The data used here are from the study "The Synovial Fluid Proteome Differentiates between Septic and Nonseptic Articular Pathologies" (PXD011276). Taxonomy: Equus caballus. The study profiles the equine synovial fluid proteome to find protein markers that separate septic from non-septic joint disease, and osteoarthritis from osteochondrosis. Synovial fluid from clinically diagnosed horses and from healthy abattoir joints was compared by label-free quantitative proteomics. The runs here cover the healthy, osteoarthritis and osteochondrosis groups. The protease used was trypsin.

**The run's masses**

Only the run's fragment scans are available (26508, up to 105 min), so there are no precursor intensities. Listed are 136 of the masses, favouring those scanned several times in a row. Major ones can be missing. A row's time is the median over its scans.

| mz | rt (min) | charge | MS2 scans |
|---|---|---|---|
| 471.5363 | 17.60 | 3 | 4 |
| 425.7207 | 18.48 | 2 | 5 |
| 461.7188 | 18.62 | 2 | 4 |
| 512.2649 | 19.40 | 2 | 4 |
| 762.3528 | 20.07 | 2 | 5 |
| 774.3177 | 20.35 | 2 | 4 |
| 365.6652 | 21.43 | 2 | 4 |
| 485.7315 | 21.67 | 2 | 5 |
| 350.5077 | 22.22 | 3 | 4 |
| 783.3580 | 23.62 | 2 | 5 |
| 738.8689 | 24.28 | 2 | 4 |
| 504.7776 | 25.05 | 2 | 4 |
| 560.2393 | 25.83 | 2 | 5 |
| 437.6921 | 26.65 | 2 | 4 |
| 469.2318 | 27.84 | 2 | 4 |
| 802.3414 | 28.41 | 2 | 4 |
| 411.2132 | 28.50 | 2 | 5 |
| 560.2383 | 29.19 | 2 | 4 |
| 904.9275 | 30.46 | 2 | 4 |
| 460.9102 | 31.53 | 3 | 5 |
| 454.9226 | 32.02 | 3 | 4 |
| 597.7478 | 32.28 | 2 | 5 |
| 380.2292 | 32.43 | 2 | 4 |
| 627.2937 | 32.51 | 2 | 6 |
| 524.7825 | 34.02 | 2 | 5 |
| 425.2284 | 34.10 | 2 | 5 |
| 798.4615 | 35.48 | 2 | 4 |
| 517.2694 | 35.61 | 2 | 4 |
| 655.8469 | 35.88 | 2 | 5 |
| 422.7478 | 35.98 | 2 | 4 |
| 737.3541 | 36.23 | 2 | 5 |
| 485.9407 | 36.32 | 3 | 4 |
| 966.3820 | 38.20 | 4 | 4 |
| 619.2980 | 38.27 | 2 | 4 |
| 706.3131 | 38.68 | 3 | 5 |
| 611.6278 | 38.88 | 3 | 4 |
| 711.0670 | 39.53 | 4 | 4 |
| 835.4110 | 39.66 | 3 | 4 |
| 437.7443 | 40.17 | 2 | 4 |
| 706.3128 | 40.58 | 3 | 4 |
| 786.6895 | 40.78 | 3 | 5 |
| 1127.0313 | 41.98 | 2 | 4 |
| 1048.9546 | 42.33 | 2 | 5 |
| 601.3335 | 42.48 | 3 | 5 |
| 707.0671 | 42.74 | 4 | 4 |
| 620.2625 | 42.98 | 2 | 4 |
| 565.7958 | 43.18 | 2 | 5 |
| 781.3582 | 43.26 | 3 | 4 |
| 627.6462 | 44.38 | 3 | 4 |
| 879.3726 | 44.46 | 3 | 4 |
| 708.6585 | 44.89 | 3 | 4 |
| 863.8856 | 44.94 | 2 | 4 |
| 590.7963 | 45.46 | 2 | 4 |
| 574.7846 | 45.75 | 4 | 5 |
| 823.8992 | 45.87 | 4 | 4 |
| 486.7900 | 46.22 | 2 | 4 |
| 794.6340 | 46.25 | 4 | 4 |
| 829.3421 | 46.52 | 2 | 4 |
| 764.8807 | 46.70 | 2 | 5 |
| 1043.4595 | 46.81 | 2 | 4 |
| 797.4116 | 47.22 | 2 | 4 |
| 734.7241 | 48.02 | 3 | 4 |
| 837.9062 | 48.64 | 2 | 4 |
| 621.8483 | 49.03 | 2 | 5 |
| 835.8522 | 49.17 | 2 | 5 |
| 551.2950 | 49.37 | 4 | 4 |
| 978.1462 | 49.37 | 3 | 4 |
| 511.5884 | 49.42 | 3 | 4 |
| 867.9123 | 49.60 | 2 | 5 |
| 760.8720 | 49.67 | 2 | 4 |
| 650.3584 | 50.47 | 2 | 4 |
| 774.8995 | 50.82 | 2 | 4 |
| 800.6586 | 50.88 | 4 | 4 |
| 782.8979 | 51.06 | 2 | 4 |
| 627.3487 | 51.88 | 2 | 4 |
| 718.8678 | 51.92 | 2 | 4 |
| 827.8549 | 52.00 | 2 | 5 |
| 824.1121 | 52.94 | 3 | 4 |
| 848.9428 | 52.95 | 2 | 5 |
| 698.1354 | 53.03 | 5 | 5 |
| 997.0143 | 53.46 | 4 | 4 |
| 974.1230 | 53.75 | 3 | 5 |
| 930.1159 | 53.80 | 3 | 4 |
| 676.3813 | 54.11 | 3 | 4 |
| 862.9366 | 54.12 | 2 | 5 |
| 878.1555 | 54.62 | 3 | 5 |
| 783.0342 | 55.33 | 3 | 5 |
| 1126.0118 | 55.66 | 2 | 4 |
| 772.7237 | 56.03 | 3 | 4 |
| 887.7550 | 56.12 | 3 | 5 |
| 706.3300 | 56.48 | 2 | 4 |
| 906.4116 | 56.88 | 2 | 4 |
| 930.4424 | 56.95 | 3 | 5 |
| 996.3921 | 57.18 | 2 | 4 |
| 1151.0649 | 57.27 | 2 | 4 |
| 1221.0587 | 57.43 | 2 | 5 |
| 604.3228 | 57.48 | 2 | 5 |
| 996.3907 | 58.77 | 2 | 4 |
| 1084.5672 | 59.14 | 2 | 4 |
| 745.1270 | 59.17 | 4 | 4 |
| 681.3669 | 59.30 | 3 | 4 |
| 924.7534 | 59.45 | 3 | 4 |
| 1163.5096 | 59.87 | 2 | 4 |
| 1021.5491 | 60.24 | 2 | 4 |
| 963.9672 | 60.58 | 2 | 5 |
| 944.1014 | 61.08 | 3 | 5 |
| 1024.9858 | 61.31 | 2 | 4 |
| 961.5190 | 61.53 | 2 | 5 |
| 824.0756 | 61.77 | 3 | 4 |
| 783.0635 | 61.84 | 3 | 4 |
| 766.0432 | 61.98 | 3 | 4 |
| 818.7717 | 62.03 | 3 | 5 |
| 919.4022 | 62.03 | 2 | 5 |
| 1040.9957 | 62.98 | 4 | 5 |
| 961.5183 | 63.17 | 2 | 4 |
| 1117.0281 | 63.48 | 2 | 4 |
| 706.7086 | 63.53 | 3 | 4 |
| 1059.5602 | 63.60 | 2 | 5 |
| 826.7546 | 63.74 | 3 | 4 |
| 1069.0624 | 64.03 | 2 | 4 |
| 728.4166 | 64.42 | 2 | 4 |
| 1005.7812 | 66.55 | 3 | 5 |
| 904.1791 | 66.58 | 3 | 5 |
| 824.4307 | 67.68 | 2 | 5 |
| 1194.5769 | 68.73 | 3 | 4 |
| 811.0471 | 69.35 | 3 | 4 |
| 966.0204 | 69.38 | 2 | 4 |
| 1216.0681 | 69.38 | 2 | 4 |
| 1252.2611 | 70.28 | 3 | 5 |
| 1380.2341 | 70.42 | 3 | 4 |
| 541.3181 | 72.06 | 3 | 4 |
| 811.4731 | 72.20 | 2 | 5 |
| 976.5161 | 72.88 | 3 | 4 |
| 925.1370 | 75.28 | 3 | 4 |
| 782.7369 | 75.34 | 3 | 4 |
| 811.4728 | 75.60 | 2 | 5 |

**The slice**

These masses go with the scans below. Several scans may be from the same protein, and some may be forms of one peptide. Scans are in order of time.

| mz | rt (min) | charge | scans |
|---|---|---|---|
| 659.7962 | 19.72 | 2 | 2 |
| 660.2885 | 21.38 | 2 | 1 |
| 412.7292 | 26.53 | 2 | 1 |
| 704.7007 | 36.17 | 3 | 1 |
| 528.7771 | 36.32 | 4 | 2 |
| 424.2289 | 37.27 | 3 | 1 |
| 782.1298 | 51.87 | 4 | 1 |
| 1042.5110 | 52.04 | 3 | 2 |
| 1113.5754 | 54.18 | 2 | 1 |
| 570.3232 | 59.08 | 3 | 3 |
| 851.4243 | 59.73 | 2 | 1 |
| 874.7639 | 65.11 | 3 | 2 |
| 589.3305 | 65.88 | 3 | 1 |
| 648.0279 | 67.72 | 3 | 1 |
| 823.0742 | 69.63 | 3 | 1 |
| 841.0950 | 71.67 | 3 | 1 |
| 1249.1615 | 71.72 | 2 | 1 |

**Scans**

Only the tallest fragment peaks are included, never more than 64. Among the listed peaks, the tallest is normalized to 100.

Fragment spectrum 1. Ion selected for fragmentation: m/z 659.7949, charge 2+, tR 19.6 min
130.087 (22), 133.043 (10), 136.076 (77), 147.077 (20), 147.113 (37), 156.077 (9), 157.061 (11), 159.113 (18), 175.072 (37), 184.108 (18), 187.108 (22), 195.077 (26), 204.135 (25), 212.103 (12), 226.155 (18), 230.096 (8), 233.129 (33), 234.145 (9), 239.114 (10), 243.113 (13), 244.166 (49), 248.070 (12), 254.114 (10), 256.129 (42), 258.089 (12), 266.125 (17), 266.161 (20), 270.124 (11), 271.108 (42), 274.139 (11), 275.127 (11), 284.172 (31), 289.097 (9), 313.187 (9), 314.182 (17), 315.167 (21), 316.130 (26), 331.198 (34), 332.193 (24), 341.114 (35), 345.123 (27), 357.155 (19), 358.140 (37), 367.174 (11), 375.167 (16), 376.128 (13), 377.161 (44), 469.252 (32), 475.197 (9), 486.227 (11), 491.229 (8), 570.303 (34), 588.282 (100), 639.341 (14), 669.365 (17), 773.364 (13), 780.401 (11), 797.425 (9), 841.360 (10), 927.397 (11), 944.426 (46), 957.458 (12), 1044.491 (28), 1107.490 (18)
Annotated peaks: y1 (147.113) | y2 (244.166) | y3 (331.198) | y4 (491.229) | y5 (588.282) | y7 (773.364) | y9 (944.426) | y10 (1107.490) | b2 (212.103) | b3 (375.167) | y1-NH3 (130.087) | y2-H2O (226.155) | y3-H2O (313.187) | y9-NH3 (927.397) | b2-NH3 (195.077) | b3-H2O (357.155) | b3-NH3 (358.140) | a2 (184.108) | internal PC(+57.02)S (345.123) | imm C(cam) (133.043) | imm Y (136.076)
Interpretation: NPYGNNAPC(+57.02)SPK (prob. 99%)
From: C4a anaphylatoxin (LOC100059239, A0A9L0R7H5)

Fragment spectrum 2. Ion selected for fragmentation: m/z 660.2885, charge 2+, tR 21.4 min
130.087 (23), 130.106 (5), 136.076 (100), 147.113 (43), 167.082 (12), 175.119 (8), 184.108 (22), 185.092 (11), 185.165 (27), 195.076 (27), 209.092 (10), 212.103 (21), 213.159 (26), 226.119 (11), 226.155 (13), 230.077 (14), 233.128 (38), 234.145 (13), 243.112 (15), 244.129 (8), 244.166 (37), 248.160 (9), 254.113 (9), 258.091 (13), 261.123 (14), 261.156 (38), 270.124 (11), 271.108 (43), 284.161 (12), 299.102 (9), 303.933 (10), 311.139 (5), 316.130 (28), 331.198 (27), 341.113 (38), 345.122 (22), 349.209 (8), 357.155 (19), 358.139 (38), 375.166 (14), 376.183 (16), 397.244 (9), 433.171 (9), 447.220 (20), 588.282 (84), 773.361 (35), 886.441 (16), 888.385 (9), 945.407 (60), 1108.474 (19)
Against scan 1, the neutral mass is about 0.99 Da heavier. The peaks in common include that scan's b2, b3, y1, y2, y3, y5 and y7. Shifted by that mass: scan 1's y9 to 945.407, y10 to 1108.474.
Annotated peaks: y1 (147.113) | y2 (244.166) | y3 (331.198) | y5 (588.282) | y7 (773.361) | y8 (888.385) | y9 (945.407) | y10 (1108.474) | b2 (212.103) | b3 (375.166) | y1-NH3 (130.087) | y2-H2O (226.155) | b2-NH3 (195.076) | b3-H2O (357.155) | b3-NH3 (358.139) | a2 (184.108) | internal SP-H2O (167.082) | internal SP (185.092) | internal N(+0.98)N (230.077) | internal PY-CO (233.128) | internal PC(+57.02) (258.091) | internal PY (261.123) | internal PC(+57.02)S (345.122) | internal PYGN(+0.98) (433.171) | imm Y (136.076)
Interpretation: NPYGN(+0.98)NAPC(+57.02)SPK (prob. 95%)
From: C4a anaphylatoxin (LOC100059239, A0A9L0R7H5)

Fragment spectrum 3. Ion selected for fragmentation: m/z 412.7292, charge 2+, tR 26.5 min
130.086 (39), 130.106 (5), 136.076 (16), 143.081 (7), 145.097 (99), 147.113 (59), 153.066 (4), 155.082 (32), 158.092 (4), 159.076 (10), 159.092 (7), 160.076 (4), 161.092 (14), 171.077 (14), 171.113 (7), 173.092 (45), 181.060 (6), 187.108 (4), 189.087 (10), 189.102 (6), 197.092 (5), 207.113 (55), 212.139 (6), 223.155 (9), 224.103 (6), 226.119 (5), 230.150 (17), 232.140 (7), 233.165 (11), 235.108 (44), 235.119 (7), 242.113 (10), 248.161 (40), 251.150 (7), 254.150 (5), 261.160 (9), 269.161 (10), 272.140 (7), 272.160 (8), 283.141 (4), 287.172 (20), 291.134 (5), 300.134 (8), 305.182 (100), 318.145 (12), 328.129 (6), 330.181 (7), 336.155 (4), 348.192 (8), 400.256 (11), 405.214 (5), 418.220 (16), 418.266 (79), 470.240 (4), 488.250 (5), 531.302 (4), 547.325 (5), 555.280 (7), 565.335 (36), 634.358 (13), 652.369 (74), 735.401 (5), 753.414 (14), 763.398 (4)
Annotated peaks: y1 (147.113) | y2 (248.161) | y3 (305.182) | y4 (418.266) | y5 (565.335) | y6 (652.369) | y7 (753.414) | b2 (173.092) | y1-NH3 (130.086) | y2-H2O (230.150) | y3-H2O (287.172) | y4-H2O (400.256) | y5-H2O (547.325) | y6-H2O (634.358) | y7-H2O (735.401) | b2-H2O (155.082) | b3-H2O (242.113) | a2 (145.097) | internal GT (159.076) | internal TS-CO (161.092) | internal TS-H2O (171.077) | internal LG (171.113) | internal TS (189.087) | internal SF-CO (207.113) | internal FL-CO (233.165) | internal SF (235.108) | internal LGT-H2O (254.150) | internal FL (261.160) | internal LGT (272.160) | internal TSF-H2O (318.145) | internal SFL-H2O (330.181) | internal TSF (336.155) | internal SFL (348.192) | internal SFLG (405.214)
Interpretation: ATSFLGTK (prob. 99%)
From: C4a anaphylatoxin (LOC100059239, A0A9L0R7H5)

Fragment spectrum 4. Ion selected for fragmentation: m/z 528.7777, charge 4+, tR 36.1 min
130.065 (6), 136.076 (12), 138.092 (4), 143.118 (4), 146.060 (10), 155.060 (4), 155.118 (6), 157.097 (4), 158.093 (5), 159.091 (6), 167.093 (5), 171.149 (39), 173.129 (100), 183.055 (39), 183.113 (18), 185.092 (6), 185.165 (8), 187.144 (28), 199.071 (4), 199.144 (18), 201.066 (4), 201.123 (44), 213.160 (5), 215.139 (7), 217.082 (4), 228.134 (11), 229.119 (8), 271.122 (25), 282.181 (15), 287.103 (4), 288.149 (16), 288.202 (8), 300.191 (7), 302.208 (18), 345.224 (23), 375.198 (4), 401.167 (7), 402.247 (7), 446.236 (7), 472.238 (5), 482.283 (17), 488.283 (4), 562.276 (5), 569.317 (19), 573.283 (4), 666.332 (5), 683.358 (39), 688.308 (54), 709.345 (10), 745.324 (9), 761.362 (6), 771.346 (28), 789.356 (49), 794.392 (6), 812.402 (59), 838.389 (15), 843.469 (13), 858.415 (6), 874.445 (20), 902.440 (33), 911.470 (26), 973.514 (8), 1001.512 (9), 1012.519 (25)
Annotated peaks: y2 (288.202) | y3 (345.224) | y4 (482.283) | y5 (569.317) | y6 (683.358) | y7 (812.402) | y8 (911.470) | y9 (1012.519) | b2 (288.149) | b4 (472.238) | b5 (573.283) | b6 (688.308) | b7 (789.356) | b8 (902.440) | b9 (1001.512) | y1-NH3 (158.093) | y6-NH3 (666.332) | y7-H2O (794.392) | b2-NH3 (271.122) | b7-H2O (771.346) | a7 (761.362) | a8 (874.445) | a9 (973.514) | internal PS-CO (157.097) | internal VV-CO (171.149) | internal VT-CO (173.129) | internal VT-H2O (183.113) | internal PS (185.092) | internal LV-CO (185.165) | internal TL-CO (187.144) | internal TD-H2O (199.071) | internal VV (199.144) | internal VT (201.123) | internal LV (213.160) | internal TL (215.139) | internal TD (217.082) | internal VE (229.119) | internal VVT-H2O (282.181) | internal VVT (300.191) | internal PSTD (401.167)
Interpretation: MRPSTDTLVVTVENSHGLR (prob. 99%)
From: C4a anaphylatoxin (LOC100059239, A0A9L0R7H5)

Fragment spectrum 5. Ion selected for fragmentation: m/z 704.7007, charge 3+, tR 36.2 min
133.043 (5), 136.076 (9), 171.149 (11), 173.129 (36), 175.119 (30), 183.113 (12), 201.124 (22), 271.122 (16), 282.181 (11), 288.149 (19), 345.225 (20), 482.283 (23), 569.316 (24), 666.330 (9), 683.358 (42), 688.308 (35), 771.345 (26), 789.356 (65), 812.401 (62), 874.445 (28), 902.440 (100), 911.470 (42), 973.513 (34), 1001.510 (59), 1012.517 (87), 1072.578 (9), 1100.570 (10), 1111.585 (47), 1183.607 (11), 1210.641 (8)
Same neutral mass as scan 4, at another charge and at about the same time. Shared peaks include scan 4's b9, y3, y4, y5, y6, y7, y8 and y9.
Annotated peaks: y1 (175.119) | y3 (345.225) | y4 (482.283) | y5 (569.316) | y6 (683.358) | y7 (812.401) | y8 (911.470) | y9 (1012.517) | y10 (1111.585) | b2 (288.149) | b6 (688.308) | b7 (789.356) | b8 (902.440) | b9 (1001.510) | b10 (1100.570) | y6-NH3 (666.330) | b2-NH3 (271.122) | b7-H2O (771.345) | b11-H2O (1183.607) | a8 (874.445) | a9 (973.513) | a10 (1072.578) | internal VT-CO (173.129) | internal VT-H2O (183.113) | internal VT (201.124)
Interpretation: MRPSTDTLVVTVENSHGLR (prob. 99%)
From: C4a anaphylatoxin (LOC100059239, A0A9L0R7H5)

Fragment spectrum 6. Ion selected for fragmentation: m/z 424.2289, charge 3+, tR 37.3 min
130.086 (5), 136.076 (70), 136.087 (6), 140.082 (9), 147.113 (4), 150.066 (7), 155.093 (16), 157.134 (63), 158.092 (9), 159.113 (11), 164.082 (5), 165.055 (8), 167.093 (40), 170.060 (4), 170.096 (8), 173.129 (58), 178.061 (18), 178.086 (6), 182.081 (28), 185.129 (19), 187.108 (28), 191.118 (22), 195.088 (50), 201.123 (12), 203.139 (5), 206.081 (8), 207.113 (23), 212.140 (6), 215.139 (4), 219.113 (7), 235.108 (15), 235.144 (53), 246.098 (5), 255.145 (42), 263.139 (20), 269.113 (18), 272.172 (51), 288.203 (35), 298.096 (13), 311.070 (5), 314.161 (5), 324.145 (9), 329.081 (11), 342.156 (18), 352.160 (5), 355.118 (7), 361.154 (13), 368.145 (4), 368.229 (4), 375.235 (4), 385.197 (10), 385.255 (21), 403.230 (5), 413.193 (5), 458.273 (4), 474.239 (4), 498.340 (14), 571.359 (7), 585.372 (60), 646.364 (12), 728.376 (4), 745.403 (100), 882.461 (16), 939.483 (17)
Annotated peaks: y2 (272.172) | y3 (385.255) | y4 (498.340) | y5 (585.372) | y6 (745.403) | y7 (882.461) | y8 (939.483) | b2 (185.129) | y1-NH3 (158.092) | y2-NH3 (255.145) | y3-NH3 (368.229) | y6-NH3 (728.376) | a2 (157.134) | internal FGH (342.156) | internal GHC(+57.02) (355.118) | internal C(+57.02)SL (361.154) | internal AFGH (413.193) | internal C(+57.02)SLL (474.239)
Interpretation: LAFGHC(+57.02)SLLPR (prob. 99%)
From: Lipid-binding serum glycoprotein N-terminal domain-containing protein (LOC111769984, A0A9L0SGN5)

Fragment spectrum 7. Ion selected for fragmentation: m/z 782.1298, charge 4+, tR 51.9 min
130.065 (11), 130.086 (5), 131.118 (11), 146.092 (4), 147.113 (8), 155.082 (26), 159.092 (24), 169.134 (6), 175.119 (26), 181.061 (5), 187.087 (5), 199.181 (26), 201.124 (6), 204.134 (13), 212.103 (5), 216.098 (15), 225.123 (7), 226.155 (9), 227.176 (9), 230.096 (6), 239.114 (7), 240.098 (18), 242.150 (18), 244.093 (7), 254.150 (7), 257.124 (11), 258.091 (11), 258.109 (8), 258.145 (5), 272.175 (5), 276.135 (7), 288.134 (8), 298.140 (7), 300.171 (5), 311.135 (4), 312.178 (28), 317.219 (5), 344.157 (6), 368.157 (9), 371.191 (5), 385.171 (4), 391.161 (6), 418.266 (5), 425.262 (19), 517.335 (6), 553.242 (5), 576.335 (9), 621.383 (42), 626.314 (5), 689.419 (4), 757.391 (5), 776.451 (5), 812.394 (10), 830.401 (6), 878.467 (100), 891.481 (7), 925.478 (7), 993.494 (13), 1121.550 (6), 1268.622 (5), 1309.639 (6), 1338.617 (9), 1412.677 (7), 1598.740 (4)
Annotated peaks: y1 (175.119) | y2 (312.178) | y3 (425.262) | y5 (621.383) | y7 (878.467) | y8 (993.494) | y9 (1121.550) | y10 (1268.622) | y12 (1412.677) | y14 (1598.740) | b2 (242.150) | b3 (371.191) | b7 (830.401) | y11-NH3 (1338.617) | b2-NH3 (225.123) | b6-H2O (626.314) | b7-H2O (812.394) | b8-H2O (925.478) | internal LL-CO (199.181) | internal LS (201.124) | internal SQ (216.098) | internal LL (227.176) | internal PC(+57.02)-CO (230.096) | internal QE-H2O (240.098) | internal QD (244.093) | internal QQ (257.124) | internal PC(+57.02) (258.091) | internal QE (258.109) | internal WL-CO (272.175) | internal FQ (276.135) | internal TW (288.134) | internal WL (300.171) | internal SQQ (344.157) | internal FQD (391.161) | imm W (159.092)
Interpretation: LQETATWLLSQQQADGSFQDPC(+57.02)PVIHR (prob. 90%)
From: C4a anaphylatoxin (LOC100059239, A0A9L0R7H5)

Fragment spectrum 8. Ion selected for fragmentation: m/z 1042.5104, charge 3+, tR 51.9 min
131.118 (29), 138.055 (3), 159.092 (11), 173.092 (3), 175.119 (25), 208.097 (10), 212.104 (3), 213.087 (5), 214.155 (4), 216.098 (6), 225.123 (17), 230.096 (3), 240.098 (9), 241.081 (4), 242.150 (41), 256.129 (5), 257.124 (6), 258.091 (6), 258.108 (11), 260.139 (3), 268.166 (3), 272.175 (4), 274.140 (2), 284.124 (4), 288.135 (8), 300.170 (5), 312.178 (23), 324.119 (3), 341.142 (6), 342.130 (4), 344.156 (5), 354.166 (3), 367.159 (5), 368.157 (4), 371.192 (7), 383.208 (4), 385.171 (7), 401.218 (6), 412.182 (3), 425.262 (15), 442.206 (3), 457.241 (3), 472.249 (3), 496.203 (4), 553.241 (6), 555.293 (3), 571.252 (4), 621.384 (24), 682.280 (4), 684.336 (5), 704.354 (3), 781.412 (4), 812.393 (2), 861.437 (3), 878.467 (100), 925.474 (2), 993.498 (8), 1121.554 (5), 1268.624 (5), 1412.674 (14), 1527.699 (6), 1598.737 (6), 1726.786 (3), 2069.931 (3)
Same neutral mass as scan 7, in a different charge state and at about the same time. Recurring here: scan 7's y3, y5, y7, y8, y9, y10, y12 and y14.
Annotated peaks: y1 (175.119) | y2 (312.178) | y3 (425.262) | y5 (621.384) | y6 (781.412) | y7 (878.467) | y8 (993.498) | y9 (1121.554) | y10 (1268.624) | y12 (1412.674) | y13 (1527.699) | y14 (1598.737) | y15 (1726.786) | y18 (2069.931) | b2 (242.150) | b3 (371.192) | y7-NH3 (861.437) | b2-NH3 (225.123) | b3-NH3 (354.166) | b7-H2O (812.393) | b8-H2O (925.474) | a2 (214.155) | internal TA (173.092) | internal DP (213.087) | internal SQ (216.098) | internal PC(+57.02)-CO (230.096) | internal QE-H2O (240.098) | internal TAT-H2O (256.129) | internal QQ (257.124) | internal PC(+57.02) (258.091) | internal QE (258.108) | internal TW-CO (260.139) | internal WL-CO (272.175) | internal TAT (274.140) | internal TW (288.135) | internal WL (300.170) | internal SQQ (344.156) | internal TWL-H2O (383.208) | internal TWL (401.218) | internal LSQQ (457.241) | internal PC(+57.02)PVIH (704.354) | imm W (159.092)
Interpretation: LQETATWLLSQQQADGSFQDPC(+57.02)PVIHR (prob. 99%)
From: C4a anaphylatoxin (LOC100059239, A0A9L0R7H5)

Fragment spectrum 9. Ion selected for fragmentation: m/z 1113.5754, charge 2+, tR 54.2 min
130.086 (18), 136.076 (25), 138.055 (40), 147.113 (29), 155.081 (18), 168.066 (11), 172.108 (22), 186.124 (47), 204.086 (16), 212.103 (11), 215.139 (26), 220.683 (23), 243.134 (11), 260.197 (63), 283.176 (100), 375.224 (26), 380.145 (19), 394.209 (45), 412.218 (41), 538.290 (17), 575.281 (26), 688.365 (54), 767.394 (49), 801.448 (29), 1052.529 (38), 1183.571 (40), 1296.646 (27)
Annotated peaks: y1 (147.113) | y2 (260.197) | y3 (375.224) | y4 (538.290) | y7 (767.394) | y10 (1052.529) | y11 (1183.571) | y12 (1296.646) | b2 (243.134) | y1-NH3 (130.086) | a2 (215.139) | internal PG (155.081) | internal GK (186.124) | internal PGK (283.176) | internal TYD (380.145) | internal EPGK (412.218) | internal PGKEY (575.281) | internal PGKEYL (688.365) | imm Y (136.076)
Interpretation: LEPGKEYLIMGLDGATYDLK (prob. 90%)
From: C4a anaphylatoxin (LOC100059239, A0A9L0R7H5)

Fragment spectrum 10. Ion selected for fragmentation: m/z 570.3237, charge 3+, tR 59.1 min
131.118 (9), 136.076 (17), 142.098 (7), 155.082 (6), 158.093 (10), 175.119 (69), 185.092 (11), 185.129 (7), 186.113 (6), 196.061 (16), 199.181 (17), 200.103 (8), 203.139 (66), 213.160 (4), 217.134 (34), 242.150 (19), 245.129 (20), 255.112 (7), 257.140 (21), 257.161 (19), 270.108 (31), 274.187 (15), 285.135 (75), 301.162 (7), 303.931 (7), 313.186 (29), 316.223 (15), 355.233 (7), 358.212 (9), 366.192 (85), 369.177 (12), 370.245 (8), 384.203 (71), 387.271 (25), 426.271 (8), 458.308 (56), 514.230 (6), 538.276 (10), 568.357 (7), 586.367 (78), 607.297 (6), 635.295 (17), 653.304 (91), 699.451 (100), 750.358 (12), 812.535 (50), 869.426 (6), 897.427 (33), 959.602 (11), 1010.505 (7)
Annotated peaks: y1 (175.119) | y2 (274.187) | y3 (387.271) | y4 (458.308) | y5 (586.367) | y6 (699.451) | y7 (812.535) | y8 (959.602) | b2 (285.135) | b3 (384.203) | b5 (538.276) | b6 (653.304) | b7 (750.358) | b8 (897.427) | b9 (1010.505) | y1-NH3 (158.093) | y2-NH3 (257.161) | y3-NH3 (370.245) | b3-H2O (366.192) | b6-H2O (635.295) | a2 (257.140) | a8 (869.426) | internal PG (155.082) | internal AL (185.129) | internal QA (200.103) | internal LV (213.160) | internal PF-CO (217.134) | internal LQ (242.150) | internal PF (245.129) | internal PGD (270.108) | internal LQA (313.186) | internal LLQ (355.233) | internal PFL (358.212) | internal VPGD (369.177) | internal LLQA (426.271) | internal PGDPF (514.230)
Interpretation: HFVPGDPFLLQALVR (prob. 99%)
From: C4a anaphylatoxin (LOC100059239, A0A9L0R7H5)

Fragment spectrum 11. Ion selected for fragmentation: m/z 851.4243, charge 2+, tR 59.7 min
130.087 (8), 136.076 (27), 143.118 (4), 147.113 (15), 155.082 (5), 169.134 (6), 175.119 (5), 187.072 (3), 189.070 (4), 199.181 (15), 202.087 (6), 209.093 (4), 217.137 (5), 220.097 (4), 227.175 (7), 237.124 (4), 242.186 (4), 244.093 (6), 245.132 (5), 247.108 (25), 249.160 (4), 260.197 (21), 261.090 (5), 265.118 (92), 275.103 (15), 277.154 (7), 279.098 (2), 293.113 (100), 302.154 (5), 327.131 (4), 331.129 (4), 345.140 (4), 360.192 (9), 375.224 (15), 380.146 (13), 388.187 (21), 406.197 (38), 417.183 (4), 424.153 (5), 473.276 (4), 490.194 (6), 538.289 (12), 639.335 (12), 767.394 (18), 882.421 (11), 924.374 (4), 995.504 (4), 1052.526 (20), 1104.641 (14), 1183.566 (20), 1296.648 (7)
Relative to scan 9, this peptide measures about 524.30 Da lighter. Shared peaks include that scan's y1, y2, y3, y4, y7, y10, y11 and y12.
Annotated peaks: y1 (147.113) | y2 (260.197) | y3 (375.224) | y4 (538.289) | y5 (639.335) | y7 (767.394) | y8 (882.421) | y9 (995.504) | y10 (1052.526) | y11 (1183.566) | y12 (1296.648) | b2 (293.113) | b3 (406.197) | y1-NH3 (130.087) | y2-H2O (242.186) | b2-H2O (275.103) | b3-H2O (388.187) | a2 (265.118) | internal MG (189.070) | internal LI-CO (199.181) | internal IM-CO (217.137) | internal LI (227.175) | internal DGA (244.093) | internal IM (245.132) | internal YL-CO (249.160) | internal YL (277.154) | internal YD (279.098) | internal IMG (302.154) | internal DGAT (345.140) | internal TYD (380.146) | internal MGLD (417.183) | imm Y (136.076)
Interpretation: EYLIMGLDGATYDLK (prob. 99%)
From: C4a anaphylatoxin (LOC100059239, A0A9L0R7H5)

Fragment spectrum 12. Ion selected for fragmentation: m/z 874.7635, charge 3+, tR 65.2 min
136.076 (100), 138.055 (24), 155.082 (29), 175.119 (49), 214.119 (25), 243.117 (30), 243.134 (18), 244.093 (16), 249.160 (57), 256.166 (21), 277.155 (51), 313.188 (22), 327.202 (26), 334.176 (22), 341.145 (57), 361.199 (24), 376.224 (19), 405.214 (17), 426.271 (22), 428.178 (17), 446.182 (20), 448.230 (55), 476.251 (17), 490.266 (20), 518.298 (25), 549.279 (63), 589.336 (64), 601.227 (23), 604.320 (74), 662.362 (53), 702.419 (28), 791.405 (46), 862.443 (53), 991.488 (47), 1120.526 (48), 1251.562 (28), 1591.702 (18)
Annotated peaks: y1 (175.119) | y2 (361.199) | y3 (448.230) | y4 (549.279) | y5 (662.362) | y6 (791.405) | y7 (862.443) | y8 (991.488) | y9 (1120.526) | y10 (1251.562) | y14 (1591.702) | b2 (277.155) | b3 (376.224) | b5 (518.298) | b6 (589.336) | b7 (702.419) | a2 (249.160) | internal PG (155.082) | internal AAA (214.119) | internal IE (243.134) | internal GGE (244.093) | internal AAI (256.166) | internal VAAA (313.188) | internal AAAI (327.202) | internal YVA (334.176) | internal PGGE (341.145) | internal YVAA (405.214) | internal PGGEME (601.227) | imm Y (136.076)
Interpretation: LYVAAAIIESPGGEMEEAELTSWR (prob. 99%)
From: C4a anaphylatoxin (LOC100059239, A0A9L0R7H5)

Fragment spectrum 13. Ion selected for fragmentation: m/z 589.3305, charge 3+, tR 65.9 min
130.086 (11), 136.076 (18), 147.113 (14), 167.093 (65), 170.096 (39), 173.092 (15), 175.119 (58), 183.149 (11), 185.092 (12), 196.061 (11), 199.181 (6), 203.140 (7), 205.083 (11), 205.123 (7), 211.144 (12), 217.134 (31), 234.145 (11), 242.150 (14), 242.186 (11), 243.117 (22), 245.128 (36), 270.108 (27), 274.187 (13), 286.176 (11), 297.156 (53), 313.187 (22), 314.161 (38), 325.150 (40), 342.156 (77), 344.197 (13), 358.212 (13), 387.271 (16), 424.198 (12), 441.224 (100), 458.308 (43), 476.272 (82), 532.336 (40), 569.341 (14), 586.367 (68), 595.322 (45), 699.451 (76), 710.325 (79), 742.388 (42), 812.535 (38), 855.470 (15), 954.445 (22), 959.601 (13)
Relative to scan 10, the neutral mass is about 57.02 Da heavier. Recurring here: scan 10's y1, y2, y3, y4, y5, y6, y7 and y8. Shifted by that mass: scan 10's b2 to 342.156, b3 to 441.224, b6 to 710.325, b8 to 954.445.
Annotated peaks: y1 (175.119) | y2 (274.187) | y3 (387.271) | y4 (458.308) | y5 (586.367) | y6 (699.451) | y7 (812.535) | y8 (959.601) | b2 (342.156) | b3 (441.224) | b6 (710.325) | b8 (954.445) | y5-NH3 (569.341) | a1 (167.093) | a2 (314.161) | internal PF-CO (217.134) | internal LQ (242.150) | internal PF (245.128) | internal PGD (270.108) | internal LQA (313.187) | internal FVP (344.197) | internal PFL (358.212)
Interpretation: (+57.02)-HFVPGDPFLLQALVR (prob. 50%); H(+57.02)FVPGDPFLLQALVR (prob. 20%); something unlisted (prob. 30%)
Too few site-determining ions to place the modification firmly.
From: C4a anaphylatoxin (LOC100059239, A0A9L0R7H5), if the peptide is right

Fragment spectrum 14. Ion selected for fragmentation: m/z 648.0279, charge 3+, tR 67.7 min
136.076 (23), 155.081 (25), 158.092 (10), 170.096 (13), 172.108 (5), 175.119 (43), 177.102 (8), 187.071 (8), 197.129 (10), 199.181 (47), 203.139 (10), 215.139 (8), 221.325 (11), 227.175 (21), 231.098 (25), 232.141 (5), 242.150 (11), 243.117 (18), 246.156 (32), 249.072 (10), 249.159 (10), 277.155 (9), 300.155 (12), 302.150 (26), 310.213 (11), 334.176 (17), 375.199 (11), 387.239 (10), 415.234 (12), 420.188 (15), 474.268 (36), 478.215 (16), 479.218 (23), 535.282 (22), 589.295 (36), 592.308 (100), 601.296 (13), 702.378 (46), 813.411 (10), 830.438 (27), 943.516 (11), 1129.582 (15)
Annotated peaks: y1 (175.119) | y2 (246.156) | y3 (375.199) | y4 (474.268) | y5 (589.295) | y6 (702.378) | y7 (830.438) | y8 (943.516) | y10 (1129.582) | b2 (227.175) | y1-NH3 (158.092) | y7-NH3 (813.411) | b3-H2O (310.213) | a2 (199.181) | internal PG (155.081) | internal GE (187.071) | internal LT-H2O (197.129) | internal LT (215.139) | internal IQ (242.150) | internal LGE (300.155) | internal PGF (302.150) | internal PGFL (415.234) | internal PGFLGE (601.296)
Interpretation: ILTAPGFLGEIQLDVEAR (prob. 99%)
From: C4a anaphylatoxin (LOC100059239, A0A9L0R7H5)

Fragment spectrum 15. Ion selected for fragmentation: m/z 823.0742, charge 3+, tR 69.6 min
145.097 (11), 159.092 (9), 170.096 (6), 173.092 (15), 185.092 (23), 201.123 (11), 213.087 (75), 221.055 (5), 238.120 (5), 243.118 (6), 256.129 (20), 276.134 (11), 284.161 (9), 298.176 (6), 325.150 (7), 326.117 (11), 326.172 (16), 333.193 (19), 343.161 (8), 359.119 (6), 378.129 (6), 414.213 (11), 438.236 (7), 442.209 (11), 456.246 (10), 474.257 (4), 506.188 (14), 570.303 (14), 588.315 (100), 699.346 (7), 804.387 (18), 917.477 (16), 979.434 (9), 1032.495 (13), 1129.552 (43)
Annotated peaks: y2 (333.193) | y5 (588.315) | y7 (804.387) | y8 (917.477) | y9 (1032.495) | y10 (1129.552) | b2 (173.092) | b5 (474.257) | b9 (979.434) | y5-H2O (570.303) | y6-H2O (699.346) | b3-H2O (256.129) | b4-H2O (343.161) | b5-H2O (456.246) | a2 (145.097) | internal PD-CO (185.092) | internal SI (201.123) | internal PD (213.087) | internal FQ (276.134) | internal IPD (326.172) | internal QDD (359.119) | internal DDF (378.129) | internal PGTW (442.209) | internal FQDD (506.188) | imm W (159.092)
Interpretation: TATSIFQDDFVIPDISEPGTWK (prob. 90%)
From: C4a anaphylatoxin (LOC100059239, A0A9L0R7H5)

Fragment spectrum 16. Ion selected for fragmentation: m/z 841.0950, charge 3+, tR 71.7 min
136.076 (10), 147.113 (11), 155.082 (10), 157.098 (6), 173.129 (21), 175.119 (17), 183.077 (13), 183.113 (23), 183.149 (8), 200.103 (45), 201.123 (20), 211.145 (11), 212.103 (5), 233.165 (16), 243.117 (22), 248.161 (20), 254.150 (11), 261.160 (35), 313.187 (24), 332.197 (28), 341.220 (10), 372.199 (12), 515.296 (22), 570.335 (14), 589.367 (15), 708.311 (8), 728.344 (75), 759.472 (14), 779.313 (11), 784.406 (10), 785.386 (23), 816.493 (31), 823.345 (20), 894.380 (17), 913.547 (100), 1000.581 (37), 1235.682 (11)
Annotated peaks: y1 (175.119) | y5 (589.367) | y7 (759.472) | y8 (816.493) | y9 (913.547) | y10 (1000.581) | b2 (201.123) | b7 (708.311) | b8 (823.345) | b9 (894.380) | b2-H2O (183.113) | b3-H2O (254.150) | a2 (173.129) | internal PG (155.082) | internal PL-CO (183.149) | internal PL (211.145) | internal PGG (212.103)
Interpretation: VTASDPLDALGSEGALSPGGLTSLLR, carrying an aluminium ion in place of three protons (+23.958 Da) at an undetermined site (prob. 40%); something unlisted (prob. 60%)
From: C4a anaphylatoxin (LOC100059239, A0A9L0R7H5), if the peptide is right

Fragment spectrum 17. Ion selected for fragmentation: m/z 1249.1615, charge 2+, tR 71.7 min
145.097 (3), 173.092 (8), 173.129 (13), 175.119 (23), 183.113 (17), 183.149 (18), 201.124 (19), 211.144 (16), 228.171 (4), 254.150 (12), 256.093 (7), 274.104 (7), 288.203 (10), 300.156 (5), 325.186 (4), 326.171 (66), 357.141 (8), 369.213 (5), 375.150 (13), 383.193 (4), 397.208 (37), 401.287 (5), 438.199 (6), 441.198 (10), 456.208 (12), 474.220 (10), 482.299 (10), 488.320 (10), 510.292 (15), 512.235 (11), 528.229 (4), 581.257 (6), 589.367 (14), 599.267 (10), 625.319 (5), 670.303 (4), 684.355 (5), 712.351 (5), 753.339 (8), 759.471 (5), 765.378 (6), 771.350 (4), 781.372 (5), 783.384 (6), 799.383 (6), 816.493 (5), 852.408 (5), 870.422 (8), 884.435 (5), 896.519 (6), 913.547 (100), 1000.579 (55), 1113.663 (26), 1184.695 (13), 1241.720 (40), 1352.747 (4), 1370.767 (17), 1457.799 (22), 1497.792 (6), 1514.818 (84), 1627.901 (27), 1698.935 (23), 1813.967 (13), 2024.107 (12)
Annotated peaks: y1 (175.119) | y2 (288.203) | y3 (401.287) | y4 (488.320) | y5 (589.367) | y7 (759.471) | y8 (816.493) | y9 (913.547) | y10 (1000.579) | y11 (1113.663) | y12 (1184.695) | y13 (1241.720) | y14 (1370.767) | y15 (1457.799) | y16 (1514.818) | y17 (1627.901) | y18 (1698.935) | y19 (1813.967) | y21 (2024.107) | b2 (201.124) | b5 (474.220) | b7 (684.355) | b8 (799.383) | b9 (870.422) | y9-NH3 (896.519) | y14-H2O (1352.747) | y16-NH3 (1497.792) | b2-H2O (183.113) | b3-H2O (254.150) | b5-H2O (456.208) | b8-H2O (781.372) | b9-H2O (852.408) | a2 (173.129) | internal TA-CO (145.097) | internal TA (173.092) | internal PL-CO (183.149) | internal PL (211.144) | internal ASD-H2O (256.093) | internal ASD (274.104) | internal LDA (300.156) | internal PGGL (325.186) | internal DPL (326.171) | internal ALSP (369.213) | internal TASD (375.150) | internal PLDA (397.208) | internal DPLD (441.198) | internal PLDAL (510.292)
Interpretation: VTASDPLDALGSEGALSPGGLTSLLR (prob. 99%)
From: C4a anaphylatoxin (LOC100059239, A0A9L0R7H5)

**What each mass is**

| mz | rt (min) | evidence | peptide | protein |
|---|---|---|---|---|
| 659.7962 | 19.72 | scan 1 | NPYGNNAPC(+57.02)SPK | C4a anaphylatoxin (A0A9L0R7H5) |
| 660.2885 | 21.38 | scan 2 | NPYGN(+0.98)NAPC(+57.02)SPK | C4a anaphylatoxin (A0A9L0R7H5) |
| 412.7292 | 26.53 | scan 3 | ATSFLGTK | C4a anaphylatoxin (A0A9L0R7H5) |
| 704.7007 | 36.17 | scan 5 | MRPSTDTLVVTVENSHGLR | C4a anaphylatoxin (A0A9L0R7H5) |
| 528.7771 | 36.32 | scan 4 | MRPSTDTLVVTVENSHGLR | C4a anaphylatoxin (A0A9L0R7H5) |
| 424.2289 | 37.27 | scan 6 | LAFGHC(+57.02)SLLPR | Lipid-binding serum glycoprotein N-terminal domain-containing protein (A0A9L0SGN5) |
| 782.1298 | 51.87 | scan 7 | LQETATWLLSQQQADGSFQDPC(+57.02)PVIHR | C4a anaphylatoxin (A0A9L0R7H5) |
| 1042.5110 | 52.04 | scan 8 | LQETATWLLSQQQADGSFQDPC(+57.02)PVIHR | C4a anaphylatoxin (A0A9L0R7H5) |
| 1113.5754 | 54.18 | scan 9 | LEPGKEYLIMGLDGATYDLK | C4a anaphylatoxin (A0A9L0R7H5) |
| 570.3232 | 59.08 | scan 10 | HFVPGDPFLLQALVR | C4a anaphylatoxin (A0A9L0R7H5) |
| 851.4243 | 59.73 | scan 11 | EYLIMGLDGATYDLK | C4a anaphylatoxin (A0A9L0R7H5) |
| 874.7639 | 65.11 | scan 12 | LYVAAAIIESPGGEMEEAELTSWR | C4a anaphylatoxin (A0A9L0R7H5) |
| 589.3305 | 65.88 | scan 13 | (+57.02)-HFVPGDPFLLQALVR (uncertain) | C4a anaphylatoxin (A0A9L0R7H5), if the peptide is right |
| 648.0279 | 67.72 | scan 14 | ILTAPGFLGEIQLDVEAR | C4a anaphylatoxin (A0A9L0R7H5) |
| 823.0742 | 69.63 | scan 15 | TATSIFQDDFVIPDISEPGTWK | C4a anaphylatoxin (A0A9L0R7H5) |
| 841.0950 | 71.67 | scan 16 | VTASDPLDALGSEGALSPGGLTSLLR plus an aluminium ion in place of three protons (+23.958 Da), site not determined (only a guess) | C4a anaphylatoxin (A0A9L0R7H5), if the peptide is right |
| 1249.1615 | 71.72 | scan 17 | VTASDPLDALGSEGALSPGGLTSLLR | C4a anaphylatoxin (A0A9L0R7H5) |

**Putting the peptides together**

- Scans 1, 2, 3, 4, 5, 7, 8, 9, 10, 11, 12, 14, 15 and 17: 11 peptides of C4a anaphylatoxin (LOC100059239, A0A9L0R7H5). These scans cover residues 60-71, 167-185, 193-214, 252-269, 338-361, 377-391, 980-1005, 1100-1126, 1175-1182 and 1677-1696 of its 1744 residues. Scans 13 and 16 may belong here too.